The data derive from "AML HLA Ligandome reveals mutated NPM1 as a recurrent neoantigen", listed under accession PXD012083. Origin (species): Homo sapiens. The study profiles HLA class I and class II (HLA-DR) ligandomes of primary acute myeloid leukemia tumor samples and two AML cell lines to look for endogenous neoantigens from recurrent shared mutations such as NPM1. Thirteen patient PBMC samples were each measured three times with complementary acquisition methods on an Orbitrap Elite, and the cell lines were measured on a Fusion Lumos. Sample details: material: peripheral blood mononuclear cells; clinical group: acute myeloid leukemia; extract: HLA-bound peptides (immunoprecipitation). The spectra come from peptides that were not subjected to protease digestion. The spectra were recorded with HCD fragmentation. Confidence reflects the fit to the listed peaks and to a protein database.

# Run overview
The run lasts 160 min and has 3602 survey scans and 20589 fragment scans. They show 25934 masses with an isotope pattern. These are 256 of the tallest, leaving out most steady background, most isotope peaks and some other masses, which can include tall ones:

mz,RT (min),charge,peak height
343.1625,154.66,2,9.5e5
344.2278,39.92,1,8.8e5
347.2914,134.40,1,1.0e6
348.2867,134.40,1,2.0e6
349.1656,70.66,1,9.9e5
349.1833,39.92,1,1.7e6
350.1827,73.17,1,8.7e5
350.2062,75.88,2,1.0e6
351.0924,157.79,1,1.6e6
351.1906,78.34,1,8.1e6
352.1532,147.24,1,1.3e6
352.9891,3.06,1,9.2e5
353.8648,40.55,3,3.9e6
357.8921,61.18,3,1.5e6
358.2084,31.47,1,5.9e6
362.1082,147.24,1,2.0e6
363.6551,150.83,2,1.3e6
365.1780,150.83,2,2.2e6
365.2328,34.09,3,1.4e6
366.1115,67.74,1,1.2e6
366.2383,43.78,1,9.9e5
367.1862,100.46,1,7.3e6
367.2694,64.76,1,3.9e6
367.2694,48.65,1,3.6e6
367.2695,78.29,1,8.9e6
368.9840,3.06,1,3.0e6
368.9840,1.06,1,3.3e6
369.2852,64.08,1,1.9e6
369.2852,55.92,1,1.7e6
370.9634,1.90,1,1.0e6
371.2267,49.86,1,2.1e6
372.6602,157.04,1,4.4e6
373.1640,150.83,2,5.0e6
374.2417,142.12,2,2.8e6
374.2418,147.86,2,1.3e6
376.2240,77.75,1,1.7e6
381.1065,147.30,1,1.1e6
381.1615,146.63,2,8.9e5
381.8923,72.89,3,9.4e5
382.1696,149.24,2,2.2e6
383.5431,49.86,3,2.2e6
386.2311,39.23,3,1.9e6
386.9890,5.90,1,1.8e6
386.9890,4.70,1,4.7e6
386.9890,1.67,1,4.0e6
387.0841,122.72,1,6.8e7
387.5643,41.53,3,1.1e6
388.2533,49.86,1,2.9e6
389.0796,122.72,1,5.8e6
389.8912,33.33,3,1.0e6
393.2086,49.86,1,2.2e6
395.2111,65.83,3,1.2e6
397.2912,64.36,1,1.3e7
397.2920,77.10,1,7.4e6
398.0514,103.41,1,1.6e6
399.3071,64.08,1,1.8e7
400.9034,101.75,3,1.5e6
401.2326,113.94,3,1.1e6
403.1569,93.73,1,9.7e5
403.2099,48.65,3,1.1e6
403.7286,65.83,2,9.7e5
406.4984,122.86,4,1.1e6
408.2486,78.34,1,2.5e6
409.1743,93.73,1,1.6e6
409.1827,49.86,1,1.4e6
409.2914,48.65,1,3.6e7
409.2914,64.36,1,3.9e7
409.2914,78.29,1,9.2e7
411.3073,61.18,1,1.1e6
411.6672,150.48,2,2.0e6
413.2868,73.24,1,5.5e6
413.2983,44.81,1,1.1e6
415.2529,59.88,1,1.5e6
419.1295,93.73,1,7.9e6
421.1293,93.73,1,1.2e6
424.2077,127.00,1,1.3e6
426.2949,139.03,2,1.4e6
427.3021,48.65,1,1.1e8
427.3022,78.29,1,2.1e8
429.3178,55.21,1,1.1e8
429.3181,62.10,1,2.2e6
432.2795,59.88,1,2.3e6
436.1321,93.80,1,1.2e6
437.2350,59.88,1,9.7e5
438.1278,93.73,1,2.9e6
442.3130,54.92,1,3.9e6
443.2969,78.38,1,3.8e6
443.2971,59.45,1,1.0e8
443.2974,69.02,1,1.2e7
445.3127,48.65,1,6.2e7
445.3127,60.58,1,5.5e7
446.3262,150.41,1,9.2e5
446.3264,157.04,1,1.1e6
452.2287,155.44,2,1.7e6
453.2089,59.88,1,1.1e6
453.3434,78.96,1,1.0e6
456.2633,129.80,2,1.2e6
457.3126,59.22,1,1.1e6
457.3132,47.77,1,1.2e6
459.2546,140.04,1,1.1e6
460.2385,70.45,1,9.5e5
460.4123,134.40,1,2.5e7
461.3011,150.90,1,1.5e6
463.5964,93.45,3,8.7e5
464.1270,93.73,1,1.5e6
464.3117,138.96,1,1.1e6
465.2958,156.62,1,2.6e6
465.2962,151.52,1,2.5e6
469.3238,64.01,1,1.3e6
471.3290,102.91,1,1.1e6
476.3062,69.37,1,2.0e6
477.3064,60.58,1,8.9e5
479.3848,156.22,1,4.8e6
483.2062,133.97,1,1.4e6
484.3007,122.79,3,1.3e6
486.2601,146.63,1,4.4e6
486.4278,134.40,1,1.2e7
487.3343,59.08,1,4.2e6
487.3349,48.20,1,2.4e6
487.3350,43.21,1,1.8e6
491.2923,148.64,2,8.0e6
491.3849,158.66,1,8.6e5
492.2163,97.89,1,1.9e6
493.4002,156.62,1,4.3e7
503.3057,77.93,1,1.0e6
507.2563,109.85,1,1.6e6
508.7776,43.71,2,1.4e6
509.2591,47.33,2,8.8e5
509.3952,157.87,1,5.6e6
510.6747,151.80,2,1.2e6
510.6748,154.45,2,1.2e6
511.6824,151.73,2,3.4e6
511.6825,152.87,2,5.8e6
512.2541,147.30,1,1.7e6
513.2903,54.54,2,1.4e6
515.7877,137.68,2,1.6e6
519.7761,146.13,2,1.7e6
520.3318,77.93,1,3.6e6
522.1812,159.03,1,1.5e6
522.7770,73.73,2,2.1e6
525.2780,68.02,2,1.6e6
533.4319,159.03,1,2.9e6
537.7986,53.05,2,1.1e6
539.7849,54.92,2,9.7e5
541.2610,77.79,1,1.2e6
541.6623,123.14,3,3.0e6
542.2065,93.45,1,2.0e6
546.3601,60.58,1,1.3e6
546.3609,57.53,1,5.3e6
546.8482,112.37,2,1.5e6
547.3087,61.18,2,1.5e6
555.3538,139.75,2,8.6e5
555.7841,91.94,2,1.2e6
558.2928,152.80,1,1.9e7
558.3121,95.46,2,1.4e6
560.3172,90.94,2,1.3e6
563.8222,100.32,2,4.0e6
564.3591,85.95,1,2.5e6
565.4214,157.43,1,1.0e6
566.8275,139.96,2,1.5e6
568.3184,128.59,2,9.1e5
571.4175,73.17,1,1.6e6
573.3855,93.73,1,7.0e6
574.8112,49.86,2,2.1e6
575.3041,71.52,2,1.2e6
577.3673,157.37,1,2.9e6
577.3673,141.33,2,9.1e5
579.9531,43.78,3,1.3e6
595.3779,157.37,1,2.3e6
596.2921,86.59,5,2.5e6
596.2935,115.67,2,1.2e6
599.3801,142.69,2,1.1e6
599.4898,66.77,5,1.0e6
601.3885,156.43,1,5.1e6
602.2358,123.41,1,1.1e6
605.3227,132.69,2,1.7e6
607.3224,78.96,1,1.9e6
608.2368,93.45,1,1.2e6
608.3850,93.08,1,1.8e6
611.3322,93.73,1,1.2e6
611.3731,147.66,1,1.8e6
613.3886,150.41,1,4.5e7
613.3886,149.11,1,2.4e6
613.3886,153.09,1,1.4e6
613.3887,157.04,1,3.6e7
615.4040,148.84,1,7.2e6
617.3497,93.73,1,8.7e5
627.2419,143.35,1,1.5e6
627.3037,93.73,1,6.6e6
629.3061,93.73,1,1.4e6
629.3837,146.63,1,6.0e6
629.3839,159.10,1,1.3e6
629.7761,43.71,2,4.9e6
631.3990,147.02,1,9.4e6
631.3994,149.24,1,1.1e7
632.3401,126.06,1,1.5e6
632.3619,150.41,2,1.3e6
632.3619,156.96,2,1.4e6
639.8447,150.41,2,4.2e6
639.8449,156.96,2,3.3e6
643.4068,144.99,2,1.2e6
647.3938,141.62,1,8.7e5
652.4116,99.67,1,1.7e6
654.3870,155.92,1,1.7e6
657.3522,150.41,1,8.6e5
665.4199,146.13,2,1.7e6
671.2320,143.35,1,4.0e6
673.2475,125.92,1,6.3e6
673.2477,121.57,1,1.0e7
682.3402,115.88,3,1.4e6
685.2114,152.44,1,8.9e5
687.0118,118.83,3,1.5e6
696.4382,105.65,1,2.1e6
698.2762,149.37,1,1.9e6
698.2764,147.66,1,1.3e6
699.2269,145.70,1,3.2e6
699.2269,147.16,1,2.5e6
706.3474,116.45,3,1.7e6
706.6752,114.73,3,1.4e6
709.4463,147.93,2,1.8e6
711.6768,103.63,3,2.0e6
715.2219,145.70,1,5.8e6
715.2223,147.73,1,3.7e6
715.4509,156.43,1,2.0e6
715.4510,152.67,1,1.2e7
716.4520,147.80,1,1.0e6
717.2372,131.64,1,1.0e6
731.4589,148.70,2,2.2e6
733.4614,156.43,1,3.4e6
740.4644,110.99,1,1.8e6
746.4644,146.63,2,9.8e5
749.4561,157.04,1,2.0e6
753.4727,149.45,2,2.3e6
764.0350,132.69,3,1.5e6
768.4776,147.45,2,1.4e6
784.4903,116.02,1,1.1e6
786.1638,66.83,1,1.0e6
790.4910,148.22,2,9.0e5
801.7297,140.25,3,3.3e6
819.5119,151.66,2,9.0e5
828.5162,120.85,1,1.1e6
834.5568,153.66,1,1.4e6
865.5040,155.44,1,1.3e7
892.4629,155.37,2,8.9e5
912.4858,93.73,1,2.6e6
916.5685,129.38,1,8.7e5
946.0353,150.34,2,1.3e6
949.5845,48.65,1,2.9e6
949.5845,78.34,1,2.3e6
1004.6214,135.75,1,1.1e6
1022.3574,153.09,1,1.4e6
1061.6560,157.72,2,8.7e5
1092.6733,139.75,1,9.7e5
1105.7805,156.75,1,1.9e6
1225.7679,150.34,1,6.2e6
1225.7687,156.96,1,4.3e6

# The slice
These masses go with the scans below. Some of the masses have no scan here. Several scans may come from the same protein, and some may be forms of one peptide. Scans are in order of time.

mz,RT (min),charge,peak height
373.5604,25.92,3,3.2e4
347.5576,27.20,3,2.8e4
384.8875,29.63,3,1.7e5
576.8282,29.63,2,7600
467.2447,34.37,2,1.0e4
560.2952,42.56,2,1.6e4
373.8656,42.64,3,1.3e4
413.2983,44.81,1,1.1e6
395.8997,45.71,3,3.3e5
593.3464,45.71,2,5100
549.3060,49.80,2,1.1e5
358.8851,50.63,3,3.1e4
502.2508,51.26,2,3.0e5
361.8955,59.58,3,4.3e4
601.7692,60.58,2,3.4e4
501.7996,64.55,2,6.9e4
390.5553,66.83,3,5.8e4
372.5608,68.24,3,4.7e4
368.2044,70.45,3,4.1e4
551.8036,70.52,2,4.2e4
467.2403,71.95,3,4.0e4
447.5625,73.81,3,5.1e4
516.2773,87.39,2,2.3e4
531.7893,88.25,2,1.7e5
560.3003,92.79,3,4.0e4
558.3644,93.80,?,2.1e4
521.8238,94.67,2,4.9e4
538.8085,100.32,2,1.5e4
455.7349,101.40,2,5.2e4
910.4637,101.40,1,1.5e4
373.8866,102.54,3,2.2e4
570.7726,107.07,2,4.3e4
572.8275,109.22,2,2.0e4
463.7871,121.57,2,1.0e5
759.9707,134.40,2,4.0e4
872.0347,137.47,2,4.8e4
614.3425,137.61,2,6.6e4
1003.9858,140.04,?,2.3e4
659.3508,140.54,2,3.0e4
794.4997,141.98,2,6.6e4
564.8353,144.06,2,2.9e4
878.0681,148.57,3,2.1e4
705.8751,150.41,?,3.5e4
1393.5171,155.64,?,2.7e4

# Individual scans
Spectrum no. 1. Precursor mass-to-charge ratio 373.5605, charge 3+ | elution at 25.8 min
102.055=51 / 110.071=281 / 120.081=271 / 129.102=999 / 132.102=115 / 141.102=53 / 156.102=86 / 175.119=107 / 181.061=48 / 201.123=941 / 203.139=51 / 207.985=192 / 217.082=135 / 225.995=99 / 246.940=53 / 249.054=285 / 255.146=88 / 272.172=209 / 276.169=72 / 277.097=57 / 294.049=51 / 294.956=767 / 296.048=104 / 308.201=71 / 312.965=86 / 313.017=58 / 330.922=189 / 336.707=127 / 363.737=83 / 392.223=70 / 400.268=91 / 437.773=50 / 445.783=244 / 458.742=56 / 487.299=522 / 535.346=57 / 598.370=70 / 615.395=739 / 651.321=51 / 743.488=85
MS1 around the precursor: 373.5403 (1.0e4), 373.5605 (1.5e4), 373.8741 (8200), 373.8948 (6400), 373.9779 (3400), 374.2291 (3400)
Top hit: DIFKKSKPR, 0.99
Source protein: Inner centromere protein (INCENP, Q9NQS7)
Assignments: 175.119 (y1), 272.172 (y2), 400.268 (y3), 487.299 (y4), 615.395 (y5), 308.201 (y5^2), 743.488 (y6), 445.783 (y7^2), 255.146 (y2-NH3), 598.370 (y5-NH3), 363.737 (y6-NH3^2), 201.123 (a2), 276.169 (int. FK), 120.081 (immonium F)

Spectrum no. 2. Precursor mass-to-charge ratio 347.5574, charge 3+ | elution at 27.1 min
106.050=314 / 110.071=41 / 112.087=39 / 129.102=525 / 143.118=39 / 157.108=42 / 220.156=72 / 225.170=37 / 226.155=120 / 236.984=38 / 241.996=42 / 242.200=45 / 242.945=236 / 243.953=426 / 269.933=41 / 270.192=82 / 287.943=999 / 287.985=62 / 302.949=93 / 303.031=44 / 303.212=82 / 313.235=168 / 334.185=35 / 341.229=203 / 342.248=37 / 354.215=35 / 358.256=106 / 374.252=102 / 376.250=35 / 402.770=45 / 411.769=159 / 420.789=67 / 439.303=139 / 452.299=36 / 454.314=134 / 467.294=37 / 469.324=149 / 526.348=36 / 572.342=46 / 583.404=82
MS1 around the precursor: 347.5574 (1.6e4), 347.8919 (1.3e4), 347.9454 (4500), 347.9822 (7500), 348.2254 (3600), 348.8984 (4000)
Top hit: RLAKPKAGIS, 0.99
Source protein: Zinc finger protein 22 (ZNF22, P17026)
Assignments: 106.050 (y1), 572.342 (y6), 270.192 (b2), 341.229 (b3), 469.324 (b4), 411.769 (b8^2), 452.299 (b4-NH3), 374.252 (b7-H2O^2), 242.200 (a2), 313.235 (a3), 354.215 (int. PKAG), 467.294 (int. PKAGI), 112.087 (immonium R-NH3)

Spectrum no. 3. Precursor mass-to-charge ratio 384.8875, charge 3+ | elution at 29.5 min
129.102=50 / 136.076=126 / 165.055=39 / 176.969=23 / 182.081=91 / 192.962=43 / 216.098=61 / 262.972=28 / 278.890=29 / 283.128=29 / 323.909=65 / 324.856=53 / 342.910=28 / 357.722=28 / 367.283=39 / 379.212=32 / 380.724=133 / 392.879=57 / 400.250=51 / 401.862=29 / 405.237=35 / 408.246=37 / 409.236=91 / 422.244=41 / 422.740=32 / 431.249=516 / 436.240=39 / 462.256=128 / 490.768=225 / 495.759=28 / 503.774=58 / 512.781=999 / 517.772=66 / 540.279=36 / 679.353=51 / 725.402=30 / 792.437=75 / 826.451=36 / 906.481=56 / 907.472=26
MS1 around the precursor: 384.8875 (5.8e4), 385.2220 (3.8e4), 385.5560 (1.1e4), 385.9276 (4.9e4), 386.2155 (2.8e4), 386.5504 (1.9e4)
Top hit: KTNLRRTTY, 0.99
Source protein: Probable ATP-dependent RNA helicase DDX5 (DDX5, P17844)
Assignments: 182.081 (y1), 283.128 (y2), 540.279 (y4), 405.237 (y6^2), 462.256 (y7^2), 512.781 (y8^2), 679.353 (y5-NH3), 792.437 (y6-NH3), 906.481 (y7-NH3), 503.774 (y8-H2O^2), 379.212 (prec-NH3^3), 216.098 (int. TN), 136.076 (immonium Y)

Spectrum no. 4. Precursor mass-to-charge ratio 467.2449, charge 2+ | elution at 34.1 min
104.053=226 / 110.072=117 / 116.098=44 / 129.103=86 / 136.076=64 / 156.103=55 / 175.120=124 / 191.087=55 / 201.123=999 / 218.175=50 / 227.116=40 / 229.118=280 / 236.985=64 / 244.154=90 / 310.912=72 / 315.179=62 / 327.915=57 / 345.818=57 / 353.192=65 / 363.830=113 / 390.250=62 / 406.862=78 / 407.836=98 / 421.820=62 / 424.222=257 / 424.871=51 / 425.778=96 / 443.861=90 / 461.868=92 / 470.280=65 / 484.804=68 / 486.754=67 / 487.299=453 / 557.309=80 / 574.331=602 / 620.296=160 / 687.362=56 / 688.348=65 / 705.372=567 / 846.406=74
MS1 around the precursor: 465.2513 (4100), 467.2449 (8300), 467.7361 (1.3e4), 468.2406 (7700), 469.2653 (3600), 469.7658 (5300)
Top hit: DLMSPSKR, 0.99
Source protein: Integrator complex subunit 10 (INTS10, Q9NVR2)
Assignments: 175.120 (y1), 390.250 (y3), 487.299 (y4), 244.154 (y4^2), 574.331 (y5), 705.372 (y6), 353.192 (y6^2), 229.118 (b2), 470.280 (y4-NH3), 557.309 (y5-NH3), 687.362 (y6-H2O), 688.348 (y6-NH3), 201.123 (a2), 104.053 (immonium M)

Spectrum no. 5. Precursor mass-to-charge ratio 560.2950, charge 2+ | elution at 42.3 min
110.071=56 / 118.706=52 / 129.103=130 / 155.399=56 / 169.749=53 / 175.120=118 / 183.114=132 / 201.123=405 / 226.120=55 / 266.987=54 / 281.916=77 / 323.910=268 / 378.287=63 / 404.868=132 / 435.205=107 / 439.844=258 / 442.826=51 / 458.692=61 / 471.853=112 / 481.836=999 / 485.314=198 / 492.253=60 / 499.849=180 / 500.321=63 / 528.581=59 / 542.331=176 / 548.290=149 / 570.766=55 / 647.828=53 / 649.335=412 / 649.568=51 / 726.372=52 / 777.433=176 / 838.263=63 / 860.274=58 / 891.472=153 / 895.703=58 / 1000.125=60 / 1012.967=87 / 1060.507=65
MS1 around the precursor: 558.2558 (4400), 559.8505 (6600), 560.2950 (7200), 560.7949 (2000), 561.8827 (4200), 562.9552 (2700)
Top hit: EVNKTLMER, 0.99
Source protein: T-complex protein 11-like protein 2 (TCP11L2, Q8N4U5)
Assignments: 175.120 (y1), 435.205 (y3), 548.290 (y4), 649.335 (y5), 777.433 (y6), 891.472 (y7), 201.123 (a2)

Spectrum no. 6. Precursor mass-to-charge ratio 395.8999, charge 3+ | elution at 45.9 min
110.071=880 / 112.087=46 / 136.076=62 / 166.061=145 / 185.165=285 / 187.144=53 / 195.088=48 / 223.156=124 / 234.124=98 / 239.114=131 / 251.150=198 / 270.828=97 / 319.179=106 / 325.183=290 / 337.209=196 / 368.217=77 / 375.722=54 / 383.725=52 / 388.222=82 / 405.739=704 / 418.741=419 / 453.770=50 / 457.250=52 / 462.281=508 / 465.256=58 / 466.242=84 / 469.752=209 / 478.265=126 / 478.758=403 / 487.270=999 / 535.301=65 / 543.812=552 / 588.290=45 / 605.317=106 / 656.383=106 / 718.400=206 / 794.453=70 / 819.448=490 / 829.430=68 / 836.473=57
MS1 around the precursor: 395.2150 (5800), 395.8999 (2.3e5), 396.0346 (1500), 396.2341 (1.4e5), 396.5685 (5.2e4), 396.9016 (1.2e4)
Top hit: VLHTLRQRY, 0.99
Source protein: Unconventional myosin-XVIIIa (MYO18A, Q92614)
Assignments: 466.242 (y3), 368.217 (y5^2), 836.473 (y6), 418.741 (y6^2), 487.270 (y7^2), 325.183 (y7^3), 543.812 (y8^2), 605.317 (y4-NH3), 718.400 (y5-NH3), 819.448 (y6-NH3), 478.265 (y7-H2O^2), 478.758 (y7-NH3^2), 535.301 (y8-NH3^2), 185.165 (a2), 223.156 (int. LH-CO), 239.114 (int. HT), 251.150 (int. LH), 110.071 (immonium H), 112.087 (immonium R-NH3), 136.076 (immonium Y)

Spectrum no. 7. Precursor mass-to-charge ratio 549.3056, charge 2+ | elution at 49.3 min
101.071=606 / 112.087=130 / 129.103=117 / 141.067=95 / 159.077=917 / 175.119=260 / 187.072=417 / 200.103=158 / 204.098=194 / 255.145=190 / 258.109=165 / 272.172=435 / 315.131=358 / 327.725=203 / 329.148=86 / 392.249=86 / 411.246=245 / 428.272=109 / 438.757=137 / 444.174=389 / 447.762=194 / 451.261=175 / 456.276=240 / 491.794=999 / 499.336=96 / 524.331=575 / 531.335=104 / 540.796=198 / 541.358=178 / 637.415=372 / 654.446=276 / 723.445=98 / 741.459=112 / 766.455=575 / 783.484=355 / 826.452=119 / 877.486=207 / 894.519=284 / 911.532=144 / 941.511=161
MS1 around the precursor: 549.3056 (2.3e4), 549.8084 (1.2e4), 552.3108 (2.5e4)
Top hit: DAQEIIRPR, 0.99
Source protein: Mesoderm induction early response protein 1 (MIER1, Q8N108)
Assignments: 175.119 (y1), 272.172 (y2), 428.272 (y3), 541.358 (y4), 654.446 (y5), 327.725 (y5^2), 783.484 (y6), 392.249 (y6^2), 456.276 (y7^2), 491.794 (y8^2), 187.072 (b2), 315.131 (b3), 444.174 (b4), 255.145 (y2-NH3), 411.246 (y3-NH3), 524.331 (y4-NH3), 637.415 (y5-NH3), 766.455 (y6-NH3), 894.519 (y7-NH3), 447.762 (y7-NH3^2), 159.077 (a2), 540.796 (prec-NH3^2), 200.103 (int. AQ), 258.109 (int. QE), 329.148 (int. AQE), 101.071 (immonium Q), 112.087 (immonium R-NH3)

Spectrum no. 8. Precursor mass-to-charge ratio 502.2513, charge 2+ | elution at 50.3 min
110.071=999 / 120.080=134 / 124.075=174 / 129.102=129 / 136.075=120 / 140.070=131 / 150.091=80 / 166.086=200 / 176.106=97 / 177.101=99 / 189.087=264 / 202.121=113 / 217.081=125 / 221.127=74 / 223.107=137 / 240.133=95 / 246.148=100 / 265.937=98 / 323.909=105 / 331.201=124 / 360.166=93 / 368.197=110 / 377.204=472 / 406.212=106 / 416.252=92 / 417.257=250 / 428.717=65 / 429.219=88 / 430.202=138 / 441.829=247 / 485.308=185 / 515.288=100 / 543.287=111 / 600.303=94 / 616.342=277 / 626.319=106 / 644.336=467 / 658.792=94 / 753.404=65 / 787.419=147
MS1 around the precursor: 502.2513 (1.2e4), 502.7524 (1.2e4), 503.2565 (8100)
Top hit: SEGRITHGF, 0.99
Source protein: CCR4-NOT transcription complex subunit 6-like (CNOT6L, Q96LI5)
Assignments: 166.086 (y1), 223.107 (y2), 360.166 (y3), 787.419 (y7), 217.081 (b2), 430.202 (b4), 543.287 (b5), 644.336 (b6), 626.319 (b6-H2O), 189.087 (a2), 616.342 (a6), 110.071 (immonium H), 120.080 (immonium F)

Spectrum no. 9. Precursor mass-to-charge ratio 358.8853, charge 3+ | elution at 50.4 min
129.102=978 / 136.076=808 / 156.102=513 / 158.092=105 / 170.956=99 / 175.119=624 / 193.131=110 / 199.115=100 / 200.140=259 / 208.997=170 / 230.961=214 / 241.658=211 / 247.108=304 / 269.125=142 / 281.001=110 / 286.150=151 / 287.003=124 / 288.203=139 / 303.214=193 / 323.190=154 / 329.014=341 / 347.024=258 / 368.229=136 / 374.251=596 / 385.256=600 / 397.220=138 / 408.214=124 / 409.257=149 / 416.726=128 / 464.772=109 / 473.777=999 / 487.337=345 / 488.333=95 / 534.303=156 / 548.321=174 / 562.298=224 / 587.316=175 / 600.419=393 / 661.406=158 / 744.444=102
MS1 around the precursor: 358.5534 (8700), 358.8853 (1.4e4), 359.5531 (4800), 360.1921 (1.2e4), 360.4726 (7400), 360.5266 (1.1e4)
Top hit: KERLYPLR, 0.99
Source protein: Large ribosomal subunit protein uL29 (RPL35, P42766)
Assignments: 175.119 (y1), 288.203 (y2), 385.256 (y3), 193.131 (y3^2), 548.321 (y4), 661.406 (y5), 409.257 (y6^2), 473.777 (y7^2), 158.092 (y1-NH3), 368.229 (y3-NH3), 464.772 (y7-H2O^2), 397.220 (b3-NH3), 199.115 (b3-NH3^2), 562.298 (int. ERLY), 136.076 (immonium Y)

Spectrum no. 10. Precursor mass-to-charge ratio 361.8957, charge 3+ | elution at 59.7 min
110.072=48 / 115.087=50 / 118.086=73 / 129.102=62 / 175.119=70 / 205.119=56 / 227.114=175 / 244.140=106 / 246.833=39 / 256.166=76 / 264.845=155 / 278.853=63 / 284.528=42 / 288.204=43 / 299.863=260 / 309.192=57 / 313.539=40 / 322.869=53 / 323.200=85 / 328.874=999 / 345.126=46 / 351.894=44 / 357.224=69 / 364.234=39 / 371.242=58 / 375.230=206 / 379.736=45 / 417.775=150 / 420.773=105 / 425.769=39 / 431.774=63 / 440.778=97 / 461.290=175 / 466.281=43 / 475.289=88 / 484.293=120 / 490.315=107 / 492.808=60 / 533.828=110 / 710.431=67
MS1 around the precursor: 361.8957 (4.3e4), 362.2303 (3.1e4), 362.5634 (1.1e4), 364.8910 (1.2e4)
Top hit: SRIPRRISV, 0.98
Source protein: E3 ubiquitin-protein ligase MARCHF7 (MARCHF7, Q9H992)
Assignments: 118.086 (y1), 205.119 (y2), 364.234 (y6^2), 420.773 (y7^2), 244.140 (b2), 357.224 (b3), 710.431 (y6-NH3), 490.315 (y8-NH3^2), 227.114 (b2-NH3), 375.230 (b6-NH3^2), 431.774 (b7-NH3^2), 475.289 (b8-NH3^2)

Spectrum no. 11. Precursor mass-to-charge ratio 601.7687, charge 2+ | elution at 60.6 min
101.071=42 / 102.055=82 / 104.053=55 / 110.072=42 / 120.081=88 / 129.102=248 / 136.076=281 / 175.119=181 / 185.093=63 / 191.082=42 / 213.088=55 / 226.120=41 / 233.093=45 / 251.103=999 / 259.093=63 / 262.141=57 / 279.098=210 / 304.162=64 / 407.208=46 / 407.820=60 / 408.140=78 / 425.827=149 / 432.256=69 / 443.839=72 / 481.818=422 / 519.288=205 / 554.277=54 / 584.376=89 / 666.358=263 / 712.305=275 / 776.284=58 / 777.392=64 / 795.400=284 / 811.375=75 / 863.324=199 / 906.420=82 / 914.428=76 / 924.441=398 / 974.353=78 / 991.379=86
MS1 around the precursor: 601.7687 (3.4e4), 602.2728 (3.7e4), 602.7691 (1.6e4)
Top hit: DYEEFSKER, 0.99
Source protein: Caspase-8 (CASP8, Q14790)
Assignments: 175.119 (y1), 304.162 (y2), 432.256 (y3), 519.288 (y4), 666.358 (y5), 795.400 (y6), 924.441 (y7), 279.098 (b2), 408.140 (b3), 777.392 (y6-H2O), 251.103 (a2), 259.093 (int. EE), 102.055 (immonium E), 120.081 (immonium F), 136.076 (immonium Y)

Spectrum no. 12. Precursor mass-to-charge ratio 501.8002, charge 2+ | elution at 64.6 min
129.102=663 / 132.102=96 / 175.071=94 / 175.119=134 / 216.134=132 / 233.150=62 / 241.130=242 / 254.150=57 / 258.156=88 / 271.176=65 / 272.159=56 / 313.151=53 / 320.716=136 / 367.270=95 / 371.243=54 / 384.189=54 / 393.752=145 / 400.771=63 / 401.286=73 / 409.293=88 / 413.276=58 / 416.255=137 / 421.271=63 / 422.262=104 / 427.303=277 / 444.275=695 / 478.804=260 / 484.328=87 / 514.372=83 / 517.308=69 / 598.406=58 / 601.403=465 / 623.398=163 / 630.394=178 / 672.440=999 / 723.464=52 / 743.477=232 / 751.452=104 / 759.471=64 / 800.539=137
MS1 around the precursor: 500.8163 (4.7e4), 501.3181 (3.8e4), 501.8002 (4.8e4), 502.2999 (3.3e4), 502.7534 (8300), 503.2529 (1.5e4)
Top hit: DSKASLILR, 0.99
Source protein: Integrin alpha-6 (ITGA6, P23229)
Assignments: 175.119 (y1), 401.286 (y3), 514.372 (y4), 601.403 (y5), 672.440 (y6), 800.539 (y7), 400.771 (y7^2), 271.176 (y2-NH3), 313.151 (b3-H2O), 384.189 (b4-H2O), 175.071 (a2), 254.150 (int. ASL-H2O), 272.159 (int. ASL)
Probably mixed in: TRILRQTL/2 at m/z 500.82, with 132.102 (y1), 233.150 (y2), 258.156 (b2), 371.243 (b3), 484.328 (b4), 517.308 (y4), 630.394 (y5), 743.477 (y6)

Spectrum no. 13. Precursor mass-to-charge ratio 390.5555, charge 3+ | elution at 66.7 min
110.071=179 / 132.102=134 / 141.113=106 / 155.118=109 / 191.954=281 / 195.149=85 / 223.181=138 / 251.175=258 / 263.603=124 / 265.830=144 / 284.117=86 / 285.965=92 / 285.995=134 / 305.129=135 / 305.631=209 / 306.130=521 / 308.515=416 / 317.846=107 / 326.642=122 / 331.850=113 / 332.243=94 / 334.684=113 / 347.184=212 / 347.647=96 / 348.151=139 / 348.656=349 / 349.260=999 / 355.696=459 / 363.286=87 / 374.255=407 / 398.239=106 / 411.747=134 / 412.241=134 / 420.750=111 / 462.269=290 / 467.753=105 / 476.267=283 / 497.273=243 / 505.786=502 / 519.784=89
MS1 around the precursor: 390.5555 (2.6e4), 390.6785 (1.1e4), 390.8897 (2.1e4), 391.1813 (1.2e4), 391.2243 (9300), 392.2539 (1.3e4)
Top hit: HRYPRIQSI, 0.98
Source protein: Tumor necrosis factor ligand superfamily member 4 (TNFSF4, P23510)
Assignments: 132.102 (y1), 355.696 (b5^2), 412.241 (b6^2), 476.267 (b7^2), 519.784 (b8^2), 347.184 (b5-NH3^2), 467.753 (b7-NH3^2), 110.071 (immonium H)

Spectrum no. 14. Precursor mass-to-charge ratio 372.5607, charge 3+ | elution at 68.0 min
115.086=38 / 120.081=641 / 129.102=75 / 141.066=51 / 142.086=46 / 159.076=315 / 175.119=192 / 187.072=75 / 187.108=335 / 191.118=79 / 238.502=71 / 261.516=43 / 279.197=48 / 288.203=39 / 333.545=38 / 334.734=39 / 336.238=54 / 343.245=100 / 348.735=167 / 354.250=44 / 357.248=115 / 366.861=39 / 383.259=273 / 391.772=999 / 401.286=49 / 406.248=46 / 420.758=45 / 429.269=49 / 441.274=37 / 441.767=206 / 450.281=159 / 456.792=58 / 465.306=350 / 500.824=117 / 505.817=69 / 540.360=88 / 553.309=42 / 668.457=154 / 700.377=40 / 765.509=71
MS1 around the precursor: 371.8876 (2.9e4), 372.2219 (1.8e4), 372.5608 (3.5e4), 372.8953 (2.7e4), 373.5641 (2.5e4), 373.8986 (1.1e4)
Top hit: DAFPKRILR, 0.99
Source protein: Zinc finger protein 195 (ZNF195, O14628)
Assignments: 175.119 (y1), 288.203 (y2), 401.286 (y3), 279.197 (y4^2), 343.245 (y5^2), 391.772 (y6^2), 261.516 (y6^3), 465.306 (y7^2), 500.824 (y8^2), 187.072 (b2), 540.360 (y4-NH3), 668.457 (y5-NH3), 334.734 (y5-NH3^2), 765.509 (y6-NH3), 383.259 (y6-NH3^2), 456.792 (y7-NH3^2), 159.076 (a2), 120.081 (immonium F)

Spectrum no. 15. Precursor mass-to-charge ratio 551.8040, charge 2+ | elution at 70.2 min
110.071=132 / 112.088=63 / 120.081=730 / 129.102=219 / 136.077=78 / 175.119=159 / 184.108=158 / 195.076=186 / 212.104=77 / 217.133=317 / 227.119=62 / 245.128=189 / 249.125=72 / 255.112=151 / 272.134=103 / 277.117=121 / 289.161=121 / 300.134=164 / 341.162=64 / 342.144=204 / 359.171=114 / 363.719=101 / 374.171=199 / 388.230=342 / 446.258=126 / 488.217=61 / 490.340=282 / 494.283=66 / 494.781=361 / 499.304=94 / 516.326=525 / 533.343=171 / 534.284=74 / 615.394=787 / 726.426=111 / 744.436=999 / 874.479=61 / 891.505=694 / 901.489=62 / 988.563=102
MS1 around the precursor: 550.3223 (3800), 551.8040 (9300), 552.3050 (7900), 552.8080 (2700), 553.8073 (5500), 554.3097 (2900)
Top hit: NPFEVKVNR, 0.99
Source protein: Nucleolar protein 14 (NOP14, P78316)
Assignments: 175.119 (y1), 289.161 (y2), 388.230 (y3), 516.326 (y4), 615.394 (y5), 744.436 (y6), 891.505 (y7), 446.258 (y7^2), 988.563 (y8), 494.781 (y8^2), 212.104 (b2), 359.171 (b3), 488.217 (b4), 272.134 (y2-NH3), 499.304 (y4-NH3), 726.426 (y6-H2O), 363.719 (y6-H2O^2), 874.479 (y7-NH3), 195.076 (b2-NH3), 341.162 (b3-H2O), 342.144 (b3-NH3), 184.108 (a2), 217.133 (int. PF-CO), 245.128 (int. PF), 249.125 (int. FE-CO), 277.117 (int. FE), 374.171 (int. PFE), 112.088 (immonium R-NH3), 120.081 (immonium F)

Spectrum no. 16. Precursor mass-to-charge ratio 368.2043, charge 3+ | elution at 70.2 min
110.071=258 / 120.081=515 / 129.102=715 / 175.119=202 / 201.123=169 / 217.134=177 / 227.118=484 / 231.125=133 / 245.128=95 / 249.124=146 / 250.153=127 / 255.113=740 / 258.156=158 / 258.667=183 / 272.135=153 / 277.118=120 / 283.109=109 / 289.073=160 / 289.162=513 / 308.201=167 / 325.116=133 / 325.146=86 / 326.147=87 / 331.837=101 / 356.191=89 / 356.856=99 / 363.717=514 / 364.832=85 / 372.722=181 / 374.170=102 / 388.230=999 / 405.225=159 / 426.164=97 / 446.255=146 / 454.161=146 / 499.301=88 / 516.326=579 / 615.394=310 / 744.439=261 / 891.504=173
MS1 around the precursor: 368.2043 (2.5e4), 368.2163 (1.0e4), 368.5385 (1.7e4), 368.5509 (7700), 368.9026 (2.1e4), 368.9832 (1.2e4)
The same neutral mass as scan 15, at another charge and at about the same time. Shared peaks include scan 15's y1, y2, y3, y4, y5, y6, y7 and y7^2.
Top hit: NPFEVKVNR, 0.99
Source protein: Nucleolar protein 14 (NOP14, P78316)
Assignments: 175.119 (y1), 289.162 (y2), 388.230 (y3), 516.326 (y4), 258.667 (y4^2), 615.394 (y5), 308.201 (y5^2), 744.439 (y6), 372.722 (y6^2), 891.504 (y7), 446.255 (y7^2), 272.135 (y2-NH3), 499.301 (y4-NH3), 250.153 (y4-NH3^2), 363.717 (y6-H2O^2), 217.134 (int. PF-CO), 245.128 (int. PF), 249.124 (int. FE-CO), 277.118 (int. FE), 374.170 (int. PFE), 120.081 (immonium F)

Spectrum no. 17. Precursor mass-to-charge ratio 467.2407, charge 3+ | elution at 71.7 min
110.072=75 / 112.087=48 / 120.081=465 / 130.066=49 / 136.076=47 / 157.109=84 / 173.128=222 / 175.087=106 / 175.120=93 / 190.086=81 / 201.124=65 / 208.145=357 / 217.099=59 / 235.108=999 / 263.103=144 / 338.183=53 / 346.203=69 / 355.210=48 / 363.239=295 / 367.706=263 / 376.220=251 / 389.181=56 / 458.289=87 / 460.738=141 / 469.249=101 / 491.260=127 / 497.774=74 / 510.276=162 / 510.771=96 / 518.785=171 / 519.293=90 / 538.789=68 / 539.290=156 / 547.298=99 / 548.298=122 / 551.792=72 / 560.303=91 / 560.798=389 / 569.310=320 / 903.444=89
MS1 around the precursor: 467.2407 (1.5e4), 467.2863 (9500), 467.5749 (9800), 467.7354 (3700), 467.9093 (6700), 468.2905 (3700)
Top hit: DFTVADTRRYR, 0.99
Source protein: Dedicator of cytokinesis protein 8 (DOCK8, Q8NF50)
Assignments: 175.120 (y1), 338.183 (y2), 376.220 (y5^2), 469.249 (y7^2), 518.785 (y8^2), 569.310 (y9^2), 263.103 (b2), 157.109 (y1-H2O), 367.706 (y5-NH3^2), 460.738 (y7-NH3^2), 510.276 (y8-NH3^2), 560.303 (y9-H2O^2), 560.798 (y9-NH3^2), 235.108 (a2), 173.128 (int. TV-CO), 201.124 (int. TV), 112.087 (immonium R-NH3), 120.081 (immonium F), 136.076 (immonium Y)

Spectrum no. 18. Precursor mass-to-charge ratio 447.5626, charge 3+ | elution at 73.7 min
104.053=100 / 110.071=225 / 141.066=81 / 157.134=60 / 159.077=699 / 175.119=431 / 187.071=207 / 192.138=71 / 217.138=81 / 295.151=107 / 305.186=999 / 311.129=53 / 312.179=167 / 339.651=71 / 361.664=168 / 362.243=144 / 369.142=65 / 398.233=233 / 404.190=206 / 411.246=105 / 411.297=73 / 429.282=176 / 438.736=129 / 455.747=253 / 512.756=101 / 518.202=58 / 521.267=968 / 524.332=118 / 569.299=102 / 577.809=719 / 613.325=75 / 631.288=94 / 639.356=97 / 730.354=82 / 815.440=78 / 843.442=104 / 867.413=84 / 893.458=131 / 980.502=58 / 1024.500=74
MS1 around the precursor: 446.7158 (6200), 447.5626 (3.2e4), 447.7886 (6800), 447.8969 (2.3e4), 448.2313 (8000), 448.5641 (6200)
Top hit: DALMDRDLVHR, 0.99
Source protein: Splicing factor 3B subunit 1 (SF3B1, O75533)
Assignments: 175.119 (y1), 312.179 (y2), 411.246 (y3), 524.332 (y4), 639.356 (y5), 398.233 (y6^2), 455.747 (y7^2), 521.267 (y8^2), 577.809 (y9^2), 613.325 (y10^2), 187.071 (b2), 295.151 (y2-NH3), 893.458 (y7-NH3), 1024.500 (y8-NH3), 512.756 (y8-NH3^2), 569.299 (y9-NH3^2), 159.077 (a2), 518.202 (int. MDRD), 104.053 (immonium M), 110.071 (immonium H)

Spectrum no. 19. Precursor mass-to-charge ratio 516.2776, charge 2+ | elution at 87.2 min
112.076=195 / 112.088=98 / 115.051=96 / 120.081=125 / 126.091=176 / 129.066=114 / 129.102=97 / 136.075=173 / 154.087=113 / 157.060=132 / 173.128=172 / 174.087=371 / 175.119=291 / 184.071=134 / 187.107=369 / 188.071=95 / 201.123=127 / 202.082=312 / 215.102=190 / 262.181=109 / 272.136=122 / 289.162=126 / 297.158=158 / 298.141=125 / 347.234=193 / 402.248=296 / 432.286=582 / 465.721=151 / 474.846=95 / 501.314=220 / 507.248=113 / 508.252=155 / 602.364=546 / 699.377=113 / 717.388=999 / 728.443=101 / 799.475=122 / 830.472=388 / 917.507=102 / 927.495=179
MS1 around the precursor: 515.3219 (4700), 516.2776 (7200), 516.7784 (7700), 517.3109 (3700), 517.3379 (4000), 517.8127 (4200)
Top hit: NSLDTVLNR, 0.99
Source protein: Spartin (SPART, Q8N0X7)
Assignments: 175.119 (y1), 289.162 (y2), 402.248 (y3), 501.314 (y4), 602.364 (y5), 717.388 (y6), 830.472 (y7), 917.507 (y8), 202.082 (b2), 272.136 (y2-NH3), 699.377 (y6-H2O), 184.071 (b2-H2O), 297.158 (b3-H2O), 298.141 (b3-NH3), 174.087 (a2), 173.128 (int. SL-CO), 201.123 (int. SL), 112.088 (immonium R-NH3)

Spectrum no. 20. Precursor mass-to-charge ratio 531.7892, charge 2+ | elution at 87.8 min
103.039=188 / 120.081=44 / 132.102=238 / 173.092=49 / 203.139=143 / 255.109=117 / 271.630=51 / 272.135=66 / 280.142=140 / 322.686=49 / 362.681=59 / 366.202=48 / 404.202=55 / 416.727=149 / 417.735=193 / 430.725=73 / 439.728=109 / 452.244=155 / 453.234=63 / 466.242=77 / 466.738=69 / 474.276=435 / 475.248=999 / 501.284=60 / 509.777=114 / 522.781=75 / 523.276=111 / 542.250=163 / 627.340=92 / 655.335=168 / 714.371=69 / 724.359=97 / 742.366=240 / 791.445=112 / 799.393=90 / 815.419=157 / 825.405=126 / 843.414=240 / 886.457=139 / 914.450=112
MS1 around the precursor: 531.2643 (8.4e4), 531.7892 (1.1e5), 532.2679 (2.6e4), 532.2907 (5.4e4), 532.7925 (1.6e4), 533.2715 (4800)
Top hit: DRMRLSTAL, 0.99
Source protein: Centromere protein H (CENPH, Q9H3R5)
Assignments: 132.102 (y1), 203.139 (y2), 791.445 (y7), 474.276 (y8^2), 272.135 (b2), 280.142 (b4^2), 430.725 (b7^2), 466.242 (b8^2), 255.109 (b2-NH3), 542.250 (b4-NH3), 271.630 (b4-NH3^2), 655.335 (b5-NH3), 742.366 (b6-NH3), 843.414 (b7-NH3), 914.450 (b8-NH3), 522.781 (prec-H2O^2), 523.276 (prec-NH3^2), 173.092 (int. TA)

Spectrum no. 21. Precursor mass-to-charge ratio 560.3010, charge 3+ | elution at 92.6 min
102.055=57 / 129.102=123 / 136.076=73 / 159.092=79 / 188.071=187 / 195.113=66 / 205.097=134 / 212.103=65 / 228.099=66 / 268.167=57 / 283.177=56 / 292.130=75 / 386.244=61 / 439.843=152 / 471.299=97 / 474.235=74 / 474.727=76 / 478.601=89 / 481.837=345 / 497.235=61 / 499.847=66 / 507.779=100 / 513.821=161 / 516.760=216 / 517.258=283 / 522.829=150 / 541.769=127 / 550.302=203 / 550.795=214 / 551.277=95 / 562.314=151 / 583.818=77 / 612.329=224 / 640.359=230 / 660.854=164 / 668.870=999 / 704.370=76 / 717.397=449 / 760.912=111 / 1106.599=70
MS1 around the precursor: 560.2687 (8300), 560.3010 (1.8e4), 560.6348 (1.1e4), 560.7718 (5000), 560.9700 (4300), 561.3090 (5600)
Top hit: none found

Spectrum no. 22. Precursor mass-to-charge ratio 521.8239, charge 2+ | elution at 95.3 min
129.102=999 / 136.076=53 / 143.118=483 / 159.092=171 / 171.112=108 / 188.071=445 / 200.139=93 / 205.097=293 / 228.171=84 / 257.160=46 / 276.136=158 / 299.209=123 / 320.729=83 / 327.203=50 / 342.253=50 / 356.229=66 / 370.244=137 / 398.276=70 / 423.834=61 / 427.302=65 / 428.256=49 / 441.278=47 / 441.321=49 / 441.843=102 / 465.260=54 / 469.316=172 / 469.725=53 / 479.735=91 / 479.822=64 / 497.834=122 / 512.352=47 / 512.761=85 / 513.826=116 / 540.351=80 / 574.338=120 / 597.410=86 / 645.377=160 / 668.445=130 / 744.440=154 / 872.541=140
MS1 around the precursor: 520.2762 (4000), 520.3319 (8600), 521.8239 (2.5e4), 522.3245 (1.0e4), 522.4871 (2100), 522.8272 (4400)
Top hit: AVKVAKGLAW, 0.99
Source protein: Protein LLP homolog (LLPH, Q9BRT6)
Assignments: 205.097 (y1), 276.136 (y2), 574.338 (y5), 645.377 (y6), 744.440 (y7), 872.541 (y8), 171.112 (b2), 299.209 (b3), 398.276 (b4), 469.316 (b5), 597.410 (b6), 428.256 (y8-NH3^2), 143.118 (a2), 441.321 (a5), 200.139 (int. AK), 228.171 (int. VK), 257.160 (int. AKG), 356.229 (int. VAKG), 370.244 (int. AKGL), 427.302 (int. KVAK), 159.092 (immonium W)

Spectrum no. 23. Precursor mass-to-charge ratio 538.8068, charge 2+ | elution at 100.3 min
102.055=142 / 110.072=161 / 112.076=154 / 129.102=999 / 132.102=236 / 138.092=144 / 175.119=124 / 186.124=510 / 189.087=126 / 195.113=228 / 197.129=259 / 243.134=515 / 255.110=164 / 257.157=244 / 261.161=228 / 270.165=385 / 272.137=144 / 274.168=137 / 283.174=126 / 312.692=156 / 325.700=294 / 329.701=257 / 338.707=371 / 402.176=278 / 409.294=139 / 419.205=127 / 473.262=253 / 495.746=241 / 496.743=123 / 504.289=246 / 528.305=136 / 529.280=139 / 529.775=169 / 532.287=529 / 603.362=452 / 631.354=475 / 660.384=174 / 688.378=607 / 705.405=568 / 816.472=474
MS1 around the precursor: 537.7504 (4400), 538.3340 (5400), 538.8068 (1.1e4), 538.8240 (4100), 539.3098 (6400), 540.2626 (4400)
Top hit: DRFLVGKEL, 0.99
Source protein: BAH and coiled-coil domain-containing protein 1 (BAHCC1, Q9P281)
Assignments: 132.102 (y1), 272.137 (b2), 419.205 (b3), 532.287 (b4), 631.354 (b5), 688.378 (b6), 816.472 (b7), 473.262 (b8^2), 243.134 (y2-H2O), 528.305 (y5-NH3), 255.110 (b2-NH3), 402.176 (b3-NH3), 504.289 (a4), 603.362 (a5), 660.384 (a6), 102.055 (immonium E)

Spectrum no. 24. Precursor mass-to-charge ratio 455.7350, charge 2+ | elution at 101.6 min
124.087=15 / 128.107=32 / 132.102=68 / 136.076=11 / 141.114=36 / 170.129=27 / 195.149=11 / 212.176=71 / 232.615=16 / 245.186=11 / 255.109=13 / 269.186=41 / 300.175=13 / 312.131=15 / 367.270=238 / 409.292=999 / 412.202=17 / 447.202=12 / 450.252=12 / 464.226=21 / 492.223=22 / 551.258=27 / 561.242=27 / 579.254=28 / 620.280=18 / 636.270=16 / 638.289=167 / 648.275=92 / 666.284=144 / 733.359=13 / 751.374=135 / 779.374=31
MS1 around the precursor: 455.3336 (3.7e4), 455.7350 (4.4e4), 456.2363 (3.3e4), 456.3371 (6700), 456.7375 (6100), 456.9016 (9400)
Top hit: DRGYSSLL, 0.99
Source protein: Probable ATP-dependent RNA helicase DDX5 (DDX5, P17844)
Assignments: 132.102 (y1), 245.186 (y2), 492.223 (b4), 579.254 (b5), 666.284 (b6), 779.374 (b7), 255.109 (b2-NH3), 312.131 (b3-NH3), 561.242 (b5-H2O), 648.275 (b6-H2O), 464.226 (a4), 551.258 (a5), 638.289 (a6), 751.374 (a7), 136.076 (immonium Y)

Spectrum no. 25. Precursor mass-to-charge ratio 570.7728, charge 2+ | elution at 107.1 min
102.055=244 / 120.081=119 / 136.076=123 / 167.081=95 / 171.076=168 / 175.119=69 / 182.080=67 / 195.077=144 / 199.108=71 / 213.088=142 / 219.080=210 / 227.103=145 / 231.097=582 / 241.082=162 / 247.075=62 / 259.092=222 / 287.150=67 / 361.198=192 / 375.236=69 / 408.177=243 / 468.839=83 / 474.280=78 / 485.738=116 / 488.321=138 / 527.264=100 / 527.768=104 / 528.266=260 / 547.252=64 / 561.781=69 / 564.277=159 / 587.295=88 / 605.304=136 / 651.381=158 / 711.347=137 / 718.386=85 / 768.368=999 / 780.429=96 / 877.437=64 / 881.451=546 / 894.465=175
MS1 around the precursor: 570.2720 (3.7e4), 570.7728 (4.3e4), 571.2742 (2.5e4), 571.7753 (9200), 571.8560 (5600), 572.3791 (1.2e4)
Top hit: DMNEYLLSR, 0.99
Source protein: Serine/threonine-protein kinase PDIK1L (PDIK1L, Q8N165)
Assignments: 175.119 (y1), 375.236 (y3), 488.321 (y4), 651.381 (y5), 780.429 (y6), 894.465 (y7), 247.075 (b2), 877.437 (y7-NH3), 219.080 (a2), 102.055 (immonium E), 136.076 (immonium Y)

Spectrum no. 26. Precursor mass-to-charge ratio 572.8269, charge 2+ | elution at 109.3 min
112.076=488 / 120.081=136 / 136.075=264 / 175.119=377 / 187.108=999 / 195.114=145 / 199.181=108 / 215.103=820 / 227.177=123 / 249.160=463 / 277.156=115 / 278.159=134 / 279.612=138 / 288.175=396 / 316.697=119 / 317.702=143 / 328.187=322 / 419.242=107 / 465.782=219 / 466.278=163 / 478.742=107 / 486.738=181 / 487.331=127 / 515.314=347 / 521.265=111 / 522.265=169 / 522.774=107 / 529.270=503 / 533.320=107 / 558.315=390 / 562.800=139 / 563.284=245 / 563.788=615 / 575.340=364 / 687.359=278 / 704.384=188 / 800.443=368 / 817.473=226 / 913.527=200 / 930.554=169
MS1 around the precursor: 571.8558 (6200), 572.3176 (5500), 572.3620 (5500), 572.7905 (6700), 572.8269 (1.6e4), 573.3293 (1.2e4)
Top hit: DVLLEPFRR, 0.99
Source protein: Alpha-methylacyl-CoA racemase (AMACR, Q9UHK6)
Assignments: 175.119 (y1), 575.340 (y4), 288.175 (y4^2), 704.384 (y5), 817.473 (y6), 930.554 (y7), 465.782 (y7^2), 515.314 (y8^2), 215.103 (b2), 328.187 (b3), 558.315 (y4-NH3), 687.359 (y5-NH3), 800.443 (y6-NH3), 913.527 (y7-NH3), 187.108 (a2), 199.181 (int. LL-CO), 227.177 (int. LL), 120.081 (immonium F)

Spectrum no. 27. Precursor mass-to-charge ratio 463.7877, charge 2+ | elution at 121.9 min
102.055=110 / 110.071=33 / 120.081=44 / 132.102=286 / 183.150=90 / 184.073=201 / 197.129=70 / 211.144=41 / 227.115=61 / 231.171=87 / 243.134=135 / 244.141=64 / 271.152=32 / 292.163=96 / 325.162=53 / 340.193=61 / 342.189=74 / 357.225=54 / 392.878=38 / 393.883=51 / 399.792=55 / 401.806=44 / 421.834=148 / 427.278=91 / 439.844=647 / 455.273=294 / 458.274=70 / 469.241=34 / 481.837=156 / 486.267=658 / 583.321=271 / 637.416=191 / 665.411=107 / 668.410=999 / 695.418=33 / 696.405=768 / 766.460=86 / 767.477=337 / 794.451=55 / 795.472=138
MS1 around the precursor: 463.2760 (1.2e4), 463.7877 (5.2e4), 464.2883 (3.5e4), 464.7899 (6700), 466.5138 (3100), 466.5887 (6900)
Top hit: SRLEPLVL, 0.99
Source protein: Dedicator of cytokinesis protein 8 (DOCK8, Q8NF50)
Assignments: 132.102 (y1), 231.171 (y2), 244.141 (b2), 357.225 (b3), 486.267 (b4), 583.321 (b5), 292.163 (b5^2), 696.405 (b6), 795.472 (b7), 227.115 (b2-NH3), 469.241 (b4-NH3), 458.274 (a4), 668.410 (a6), 767.477 (a7), 455.273 (prec-NH3^2), 183.150 (int. PL-CO), 211.144 (int. PL), 243.134 (int. LE), 102.055 (immonium E)

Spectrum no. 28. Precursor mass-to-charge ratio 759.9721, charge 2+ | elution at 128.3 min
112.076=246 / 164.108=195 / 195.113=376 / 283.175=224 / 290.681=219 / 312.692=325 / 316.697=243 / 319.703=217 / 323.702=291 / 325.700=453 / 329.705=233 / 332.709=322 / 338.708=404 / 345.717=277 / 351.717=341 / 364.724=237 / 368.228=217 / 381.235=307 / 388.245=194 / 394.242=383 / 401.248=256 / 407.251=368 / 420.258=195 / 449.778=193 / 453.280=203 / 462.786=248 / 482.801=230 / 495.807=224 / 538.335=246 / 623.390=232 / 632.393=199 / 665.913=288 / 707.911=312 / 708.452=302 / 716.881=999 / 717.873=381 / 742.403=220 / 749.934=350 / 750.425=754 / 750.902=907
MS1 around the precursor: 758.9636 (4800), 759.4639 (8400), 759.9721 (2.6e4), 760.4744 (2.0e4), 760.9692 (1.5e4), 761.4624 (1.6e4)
Top hit: no confident match

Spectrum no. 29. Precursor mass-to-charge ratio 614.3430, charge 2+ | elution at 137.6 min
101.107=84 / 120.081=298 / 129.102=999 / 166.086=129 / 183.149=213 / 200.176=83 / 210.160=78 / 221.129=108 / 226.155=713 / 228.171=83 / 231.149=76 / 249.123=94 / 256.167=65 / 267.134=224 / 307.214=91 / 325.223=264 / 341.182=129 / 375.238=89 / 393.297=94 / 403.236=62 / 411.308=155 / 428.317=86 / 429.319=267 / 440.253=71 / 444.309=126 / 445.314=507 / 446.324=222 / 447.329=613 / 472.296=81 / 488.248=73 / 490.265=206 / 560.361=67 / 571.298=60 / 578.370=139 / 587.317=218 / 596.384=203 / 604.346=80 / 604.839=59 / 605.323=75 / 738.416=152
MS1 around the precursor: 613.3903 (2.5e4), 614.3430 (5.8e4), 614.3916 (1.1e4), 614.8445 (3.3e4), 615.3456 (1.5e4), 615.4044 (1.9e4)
Top hit: KVFDPKVFTF, 0.99
Source protein: Beta/gamma crystallin domain-containing protein 1 (CRYBG1, Q9Y4K1)
Assignments: 166.086 (y1), 267.134 (y2), 738.416 (y6), 228.171 (b2), 375.238 (b3), 490.265 (b4), 587.317 (b5), 249.123 (y2-H2O), 210.160 (b2-H2O), 101.107 (a1), 200.176 (a2), 325.223 (int. PKV), 341.182 (int. DPK), 440.253 (int. DPKV), 488.248 (int. FDPK), 120.081 (immonium F)

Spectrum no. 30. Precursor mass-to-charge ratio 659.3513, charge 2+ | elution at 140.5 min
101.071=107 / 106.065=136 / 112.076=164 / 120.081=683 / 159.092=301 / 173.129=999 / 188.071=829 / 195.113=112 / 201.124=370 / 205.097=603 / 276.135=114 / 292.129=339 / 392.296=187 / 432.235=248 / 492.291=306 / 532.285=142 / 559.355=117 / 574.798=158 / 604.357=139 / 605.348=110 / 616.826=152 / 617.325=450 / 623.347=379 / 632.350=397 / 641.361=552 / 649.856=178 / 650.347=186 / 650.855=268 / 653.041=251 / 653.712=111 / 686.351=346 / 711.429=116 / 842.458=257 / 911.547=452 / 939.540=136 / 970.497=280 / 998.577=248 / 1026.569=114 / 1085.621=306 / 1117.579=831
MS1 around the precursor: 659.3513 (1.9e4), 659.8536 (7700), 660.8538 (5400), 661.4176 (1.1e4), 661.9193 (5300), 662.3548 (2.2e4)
Top hit: SLFQRPPISSW, 0.99
Source protein: Zinc finger protein 589 (ZNF589, Q86UQ0)
Assignments: 205.097 (y1), 292.129 (y2), 686.351 (y6), 842.458 (y7), 1117.579 (y9), 201.124 (b2), 632.350 (b5), 939.540 (b8), 1026.569 (b9), 173.129 (a2), 604.357 (a5), 911.547 (a8), 998.577 (a9), 650.347 (prec-H2O^2), 195.113 (int. PP), 276.135 (int. FQ), 432.235 (int. FQR), 101.071 (immonium Q), 120.081 (immonium F), 159.092 (immonium W), 650.855 (prec-H2O^2+i)

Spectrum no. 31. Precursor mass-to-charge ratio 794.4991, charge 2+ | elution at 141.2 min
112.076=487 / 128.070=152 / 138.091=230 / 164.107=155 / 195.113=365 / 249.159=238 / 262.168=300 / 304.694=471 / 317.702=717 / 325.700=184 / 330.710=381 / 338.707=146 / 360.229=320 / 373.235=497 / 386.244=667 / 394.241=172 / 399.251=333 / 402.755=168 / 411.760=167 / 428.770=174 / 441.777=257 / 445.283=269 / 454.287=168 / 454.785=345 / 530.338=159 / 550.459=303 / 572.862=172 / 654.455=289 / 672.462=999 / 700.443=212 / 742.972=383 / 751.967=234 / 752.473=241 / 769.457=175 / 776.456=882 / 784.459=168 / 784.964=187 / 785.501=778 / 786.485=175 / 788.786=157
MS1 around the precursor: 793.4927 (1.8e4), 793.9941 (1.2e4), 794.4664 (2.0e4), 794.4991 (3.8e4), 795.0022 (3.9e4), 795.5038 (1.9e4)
Top hit: unidentified

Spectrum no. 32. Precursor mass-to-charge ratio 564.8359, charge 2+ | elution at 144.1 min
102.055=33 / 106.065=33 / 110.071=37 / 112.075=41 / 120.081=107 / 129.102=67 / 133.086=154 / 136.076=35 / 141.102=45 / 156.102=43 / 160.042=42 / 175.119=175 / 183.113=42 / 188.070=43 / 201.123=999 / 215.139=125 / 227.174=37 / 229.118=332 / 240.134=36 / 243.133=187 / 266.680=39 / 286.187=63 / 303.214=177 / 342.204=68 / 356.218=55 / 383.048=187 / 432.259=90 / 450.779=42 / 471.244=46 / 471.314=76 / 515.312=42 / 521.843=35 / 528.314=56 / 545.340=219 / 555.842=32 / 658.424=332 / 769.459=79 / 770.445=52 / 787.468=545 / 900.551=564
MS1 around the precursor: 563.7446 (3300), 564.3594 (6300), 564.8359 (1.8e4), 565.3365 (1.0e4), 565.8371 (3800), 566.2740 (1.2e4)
Top hit: DILELLEKR, 0.99
Source protein: Origin recognition complex subunit 4 (ORC4, O43929)
Assignments: 175.119 (y1), 303.214 (y2), 432.259 (y3), 545.340 (y4), 658.424 (y5), 787.468 (y6), 900.551 (y7), 450.779 (y7^2), 229.118 (b2), 342.204 (b3), 471.244 (b4), 286.187 (y2-NH3), 528.314 (y4-NH3), 769.459 (y6-H2O), 770.445 (y6-NH3), 201.123 (a2), 215.139 (int. LE-CO), 227.174 (int. IL), 243.133 (int. LE), 356.218 (int. ILE), 102.055 (immonium E)

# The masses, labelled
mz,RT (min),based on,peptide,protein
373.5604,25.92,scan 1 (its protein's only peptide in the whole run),DIFKKSKPR,INCENP (rests on one peptide)
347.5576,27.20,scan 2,RLAKPKAGIS,ZNF22
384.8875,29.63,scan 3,KTNLRRTTY,DDX5
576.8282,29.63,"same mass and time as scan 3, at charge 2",KTNLRRTTY,DDX5
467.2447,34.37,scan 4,DLMSPSKR,INTS10
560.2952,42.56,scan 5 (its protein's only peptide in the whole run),EVNKTLMER,TCP11L2 (rests on one peptide)
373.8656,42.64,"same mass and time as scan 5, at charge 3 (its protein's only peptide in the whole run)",EVNKTLMER,TCP11L2 (rests on one peptide)
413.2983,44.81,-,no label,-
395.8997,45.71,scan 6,VLHTLRQRY,MYO18A
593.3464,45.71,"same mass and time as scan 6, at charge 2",VLHTLRQRY,MYO18A
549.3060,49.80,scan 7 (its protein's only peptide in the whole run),DAQEIIRPR,MIER1 (rests on one peptide)
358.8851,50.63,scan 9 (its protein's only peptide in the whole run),KERLYPLR,RPL35 (rests on one peptide)
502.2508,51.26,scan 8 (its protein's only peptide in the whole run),SEGRITHGF,CNOT6L (rests on one peptide)
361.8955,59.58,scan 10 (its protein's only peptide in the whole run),SRIPRRISV,MARCHF7 (rests on one peptide)
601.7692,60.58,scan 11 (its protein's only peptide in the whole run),DYEEFSKER,CASP8 (rests on one peptide)
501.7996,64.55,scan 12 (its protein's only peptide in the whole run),DSKASLILR,ITGA6 (rests on one peptide)
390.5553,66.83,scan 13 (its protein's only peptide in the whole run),HRYPRIQSI,TNFSF4 (rests on one peptide)
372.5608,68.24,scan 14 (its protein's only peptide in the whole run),DAFPKRILR,ZNF195 (rests on one peptide)
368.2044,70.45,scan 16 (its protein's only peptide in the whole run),NPFEVKVNR,NOP14 (rests on one peptide)
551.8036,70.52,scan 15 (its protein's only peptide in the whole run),NPFEVKVNR,NOP14 (rests on one peptide)
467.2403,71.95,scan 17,DFTVADTRRYR,DOCK8
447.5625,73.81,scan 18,DALMDRDLVHR,SF3B1
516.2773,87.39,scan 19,NSLDTVLNR,SPART
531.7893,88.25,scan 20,DRMRLSTAL,CENPH
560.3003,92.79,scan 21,no label,-
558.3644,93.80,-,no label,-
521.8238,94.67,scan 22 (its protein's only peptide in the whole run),AVKVAKGLAW,LLPH (rests on one peptide)
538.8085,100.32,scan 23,DRFLVGKEL,BAHCC1
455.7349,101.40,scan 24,DRGYSSLL,DDX5
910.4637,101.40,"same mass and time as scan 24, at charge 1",DRGYSSLL,DDX5
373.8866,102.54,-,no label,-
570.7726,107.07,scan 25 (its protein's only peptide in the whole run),DMNEYLLSR,PDIK1L (rests on one peptide)
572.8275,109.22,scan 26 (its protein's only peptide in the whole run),DVLLEPFRR,AMACR (rests on one peptide)
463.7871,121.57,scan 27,SRLEPLVL,DOCK8
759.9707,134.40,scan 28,no label,-
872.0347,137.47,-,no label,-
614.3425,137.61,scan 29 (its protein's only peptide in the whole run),KVFDPKVFTF,CRYBG1 (rests on one peptide)
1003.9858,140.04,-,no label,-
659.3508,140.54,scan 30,SLFQRPPISSW,ZNF589
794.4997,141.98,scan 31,no label,-
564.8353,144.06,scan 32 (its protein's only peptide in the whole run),DILELLEKR,ORC4 (rests on one peptide)
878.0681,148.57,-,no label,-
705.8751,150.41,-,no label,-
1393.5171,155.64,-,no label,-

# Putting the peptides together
- Scans 3 and 24: 2 peptides of Probable ATP-dependent RNA helicase DDX5 (DDX5, P17844). These scans cover residues 236-244 and 515-522 of its 614 residues.
- Scans 17 and 27: 2 peptides of Dedicator of cytokinesis protein 8 (DOCK8, Q8NF50). These scans cover residues 783-790 and 1231-1241 of its 2099 residues.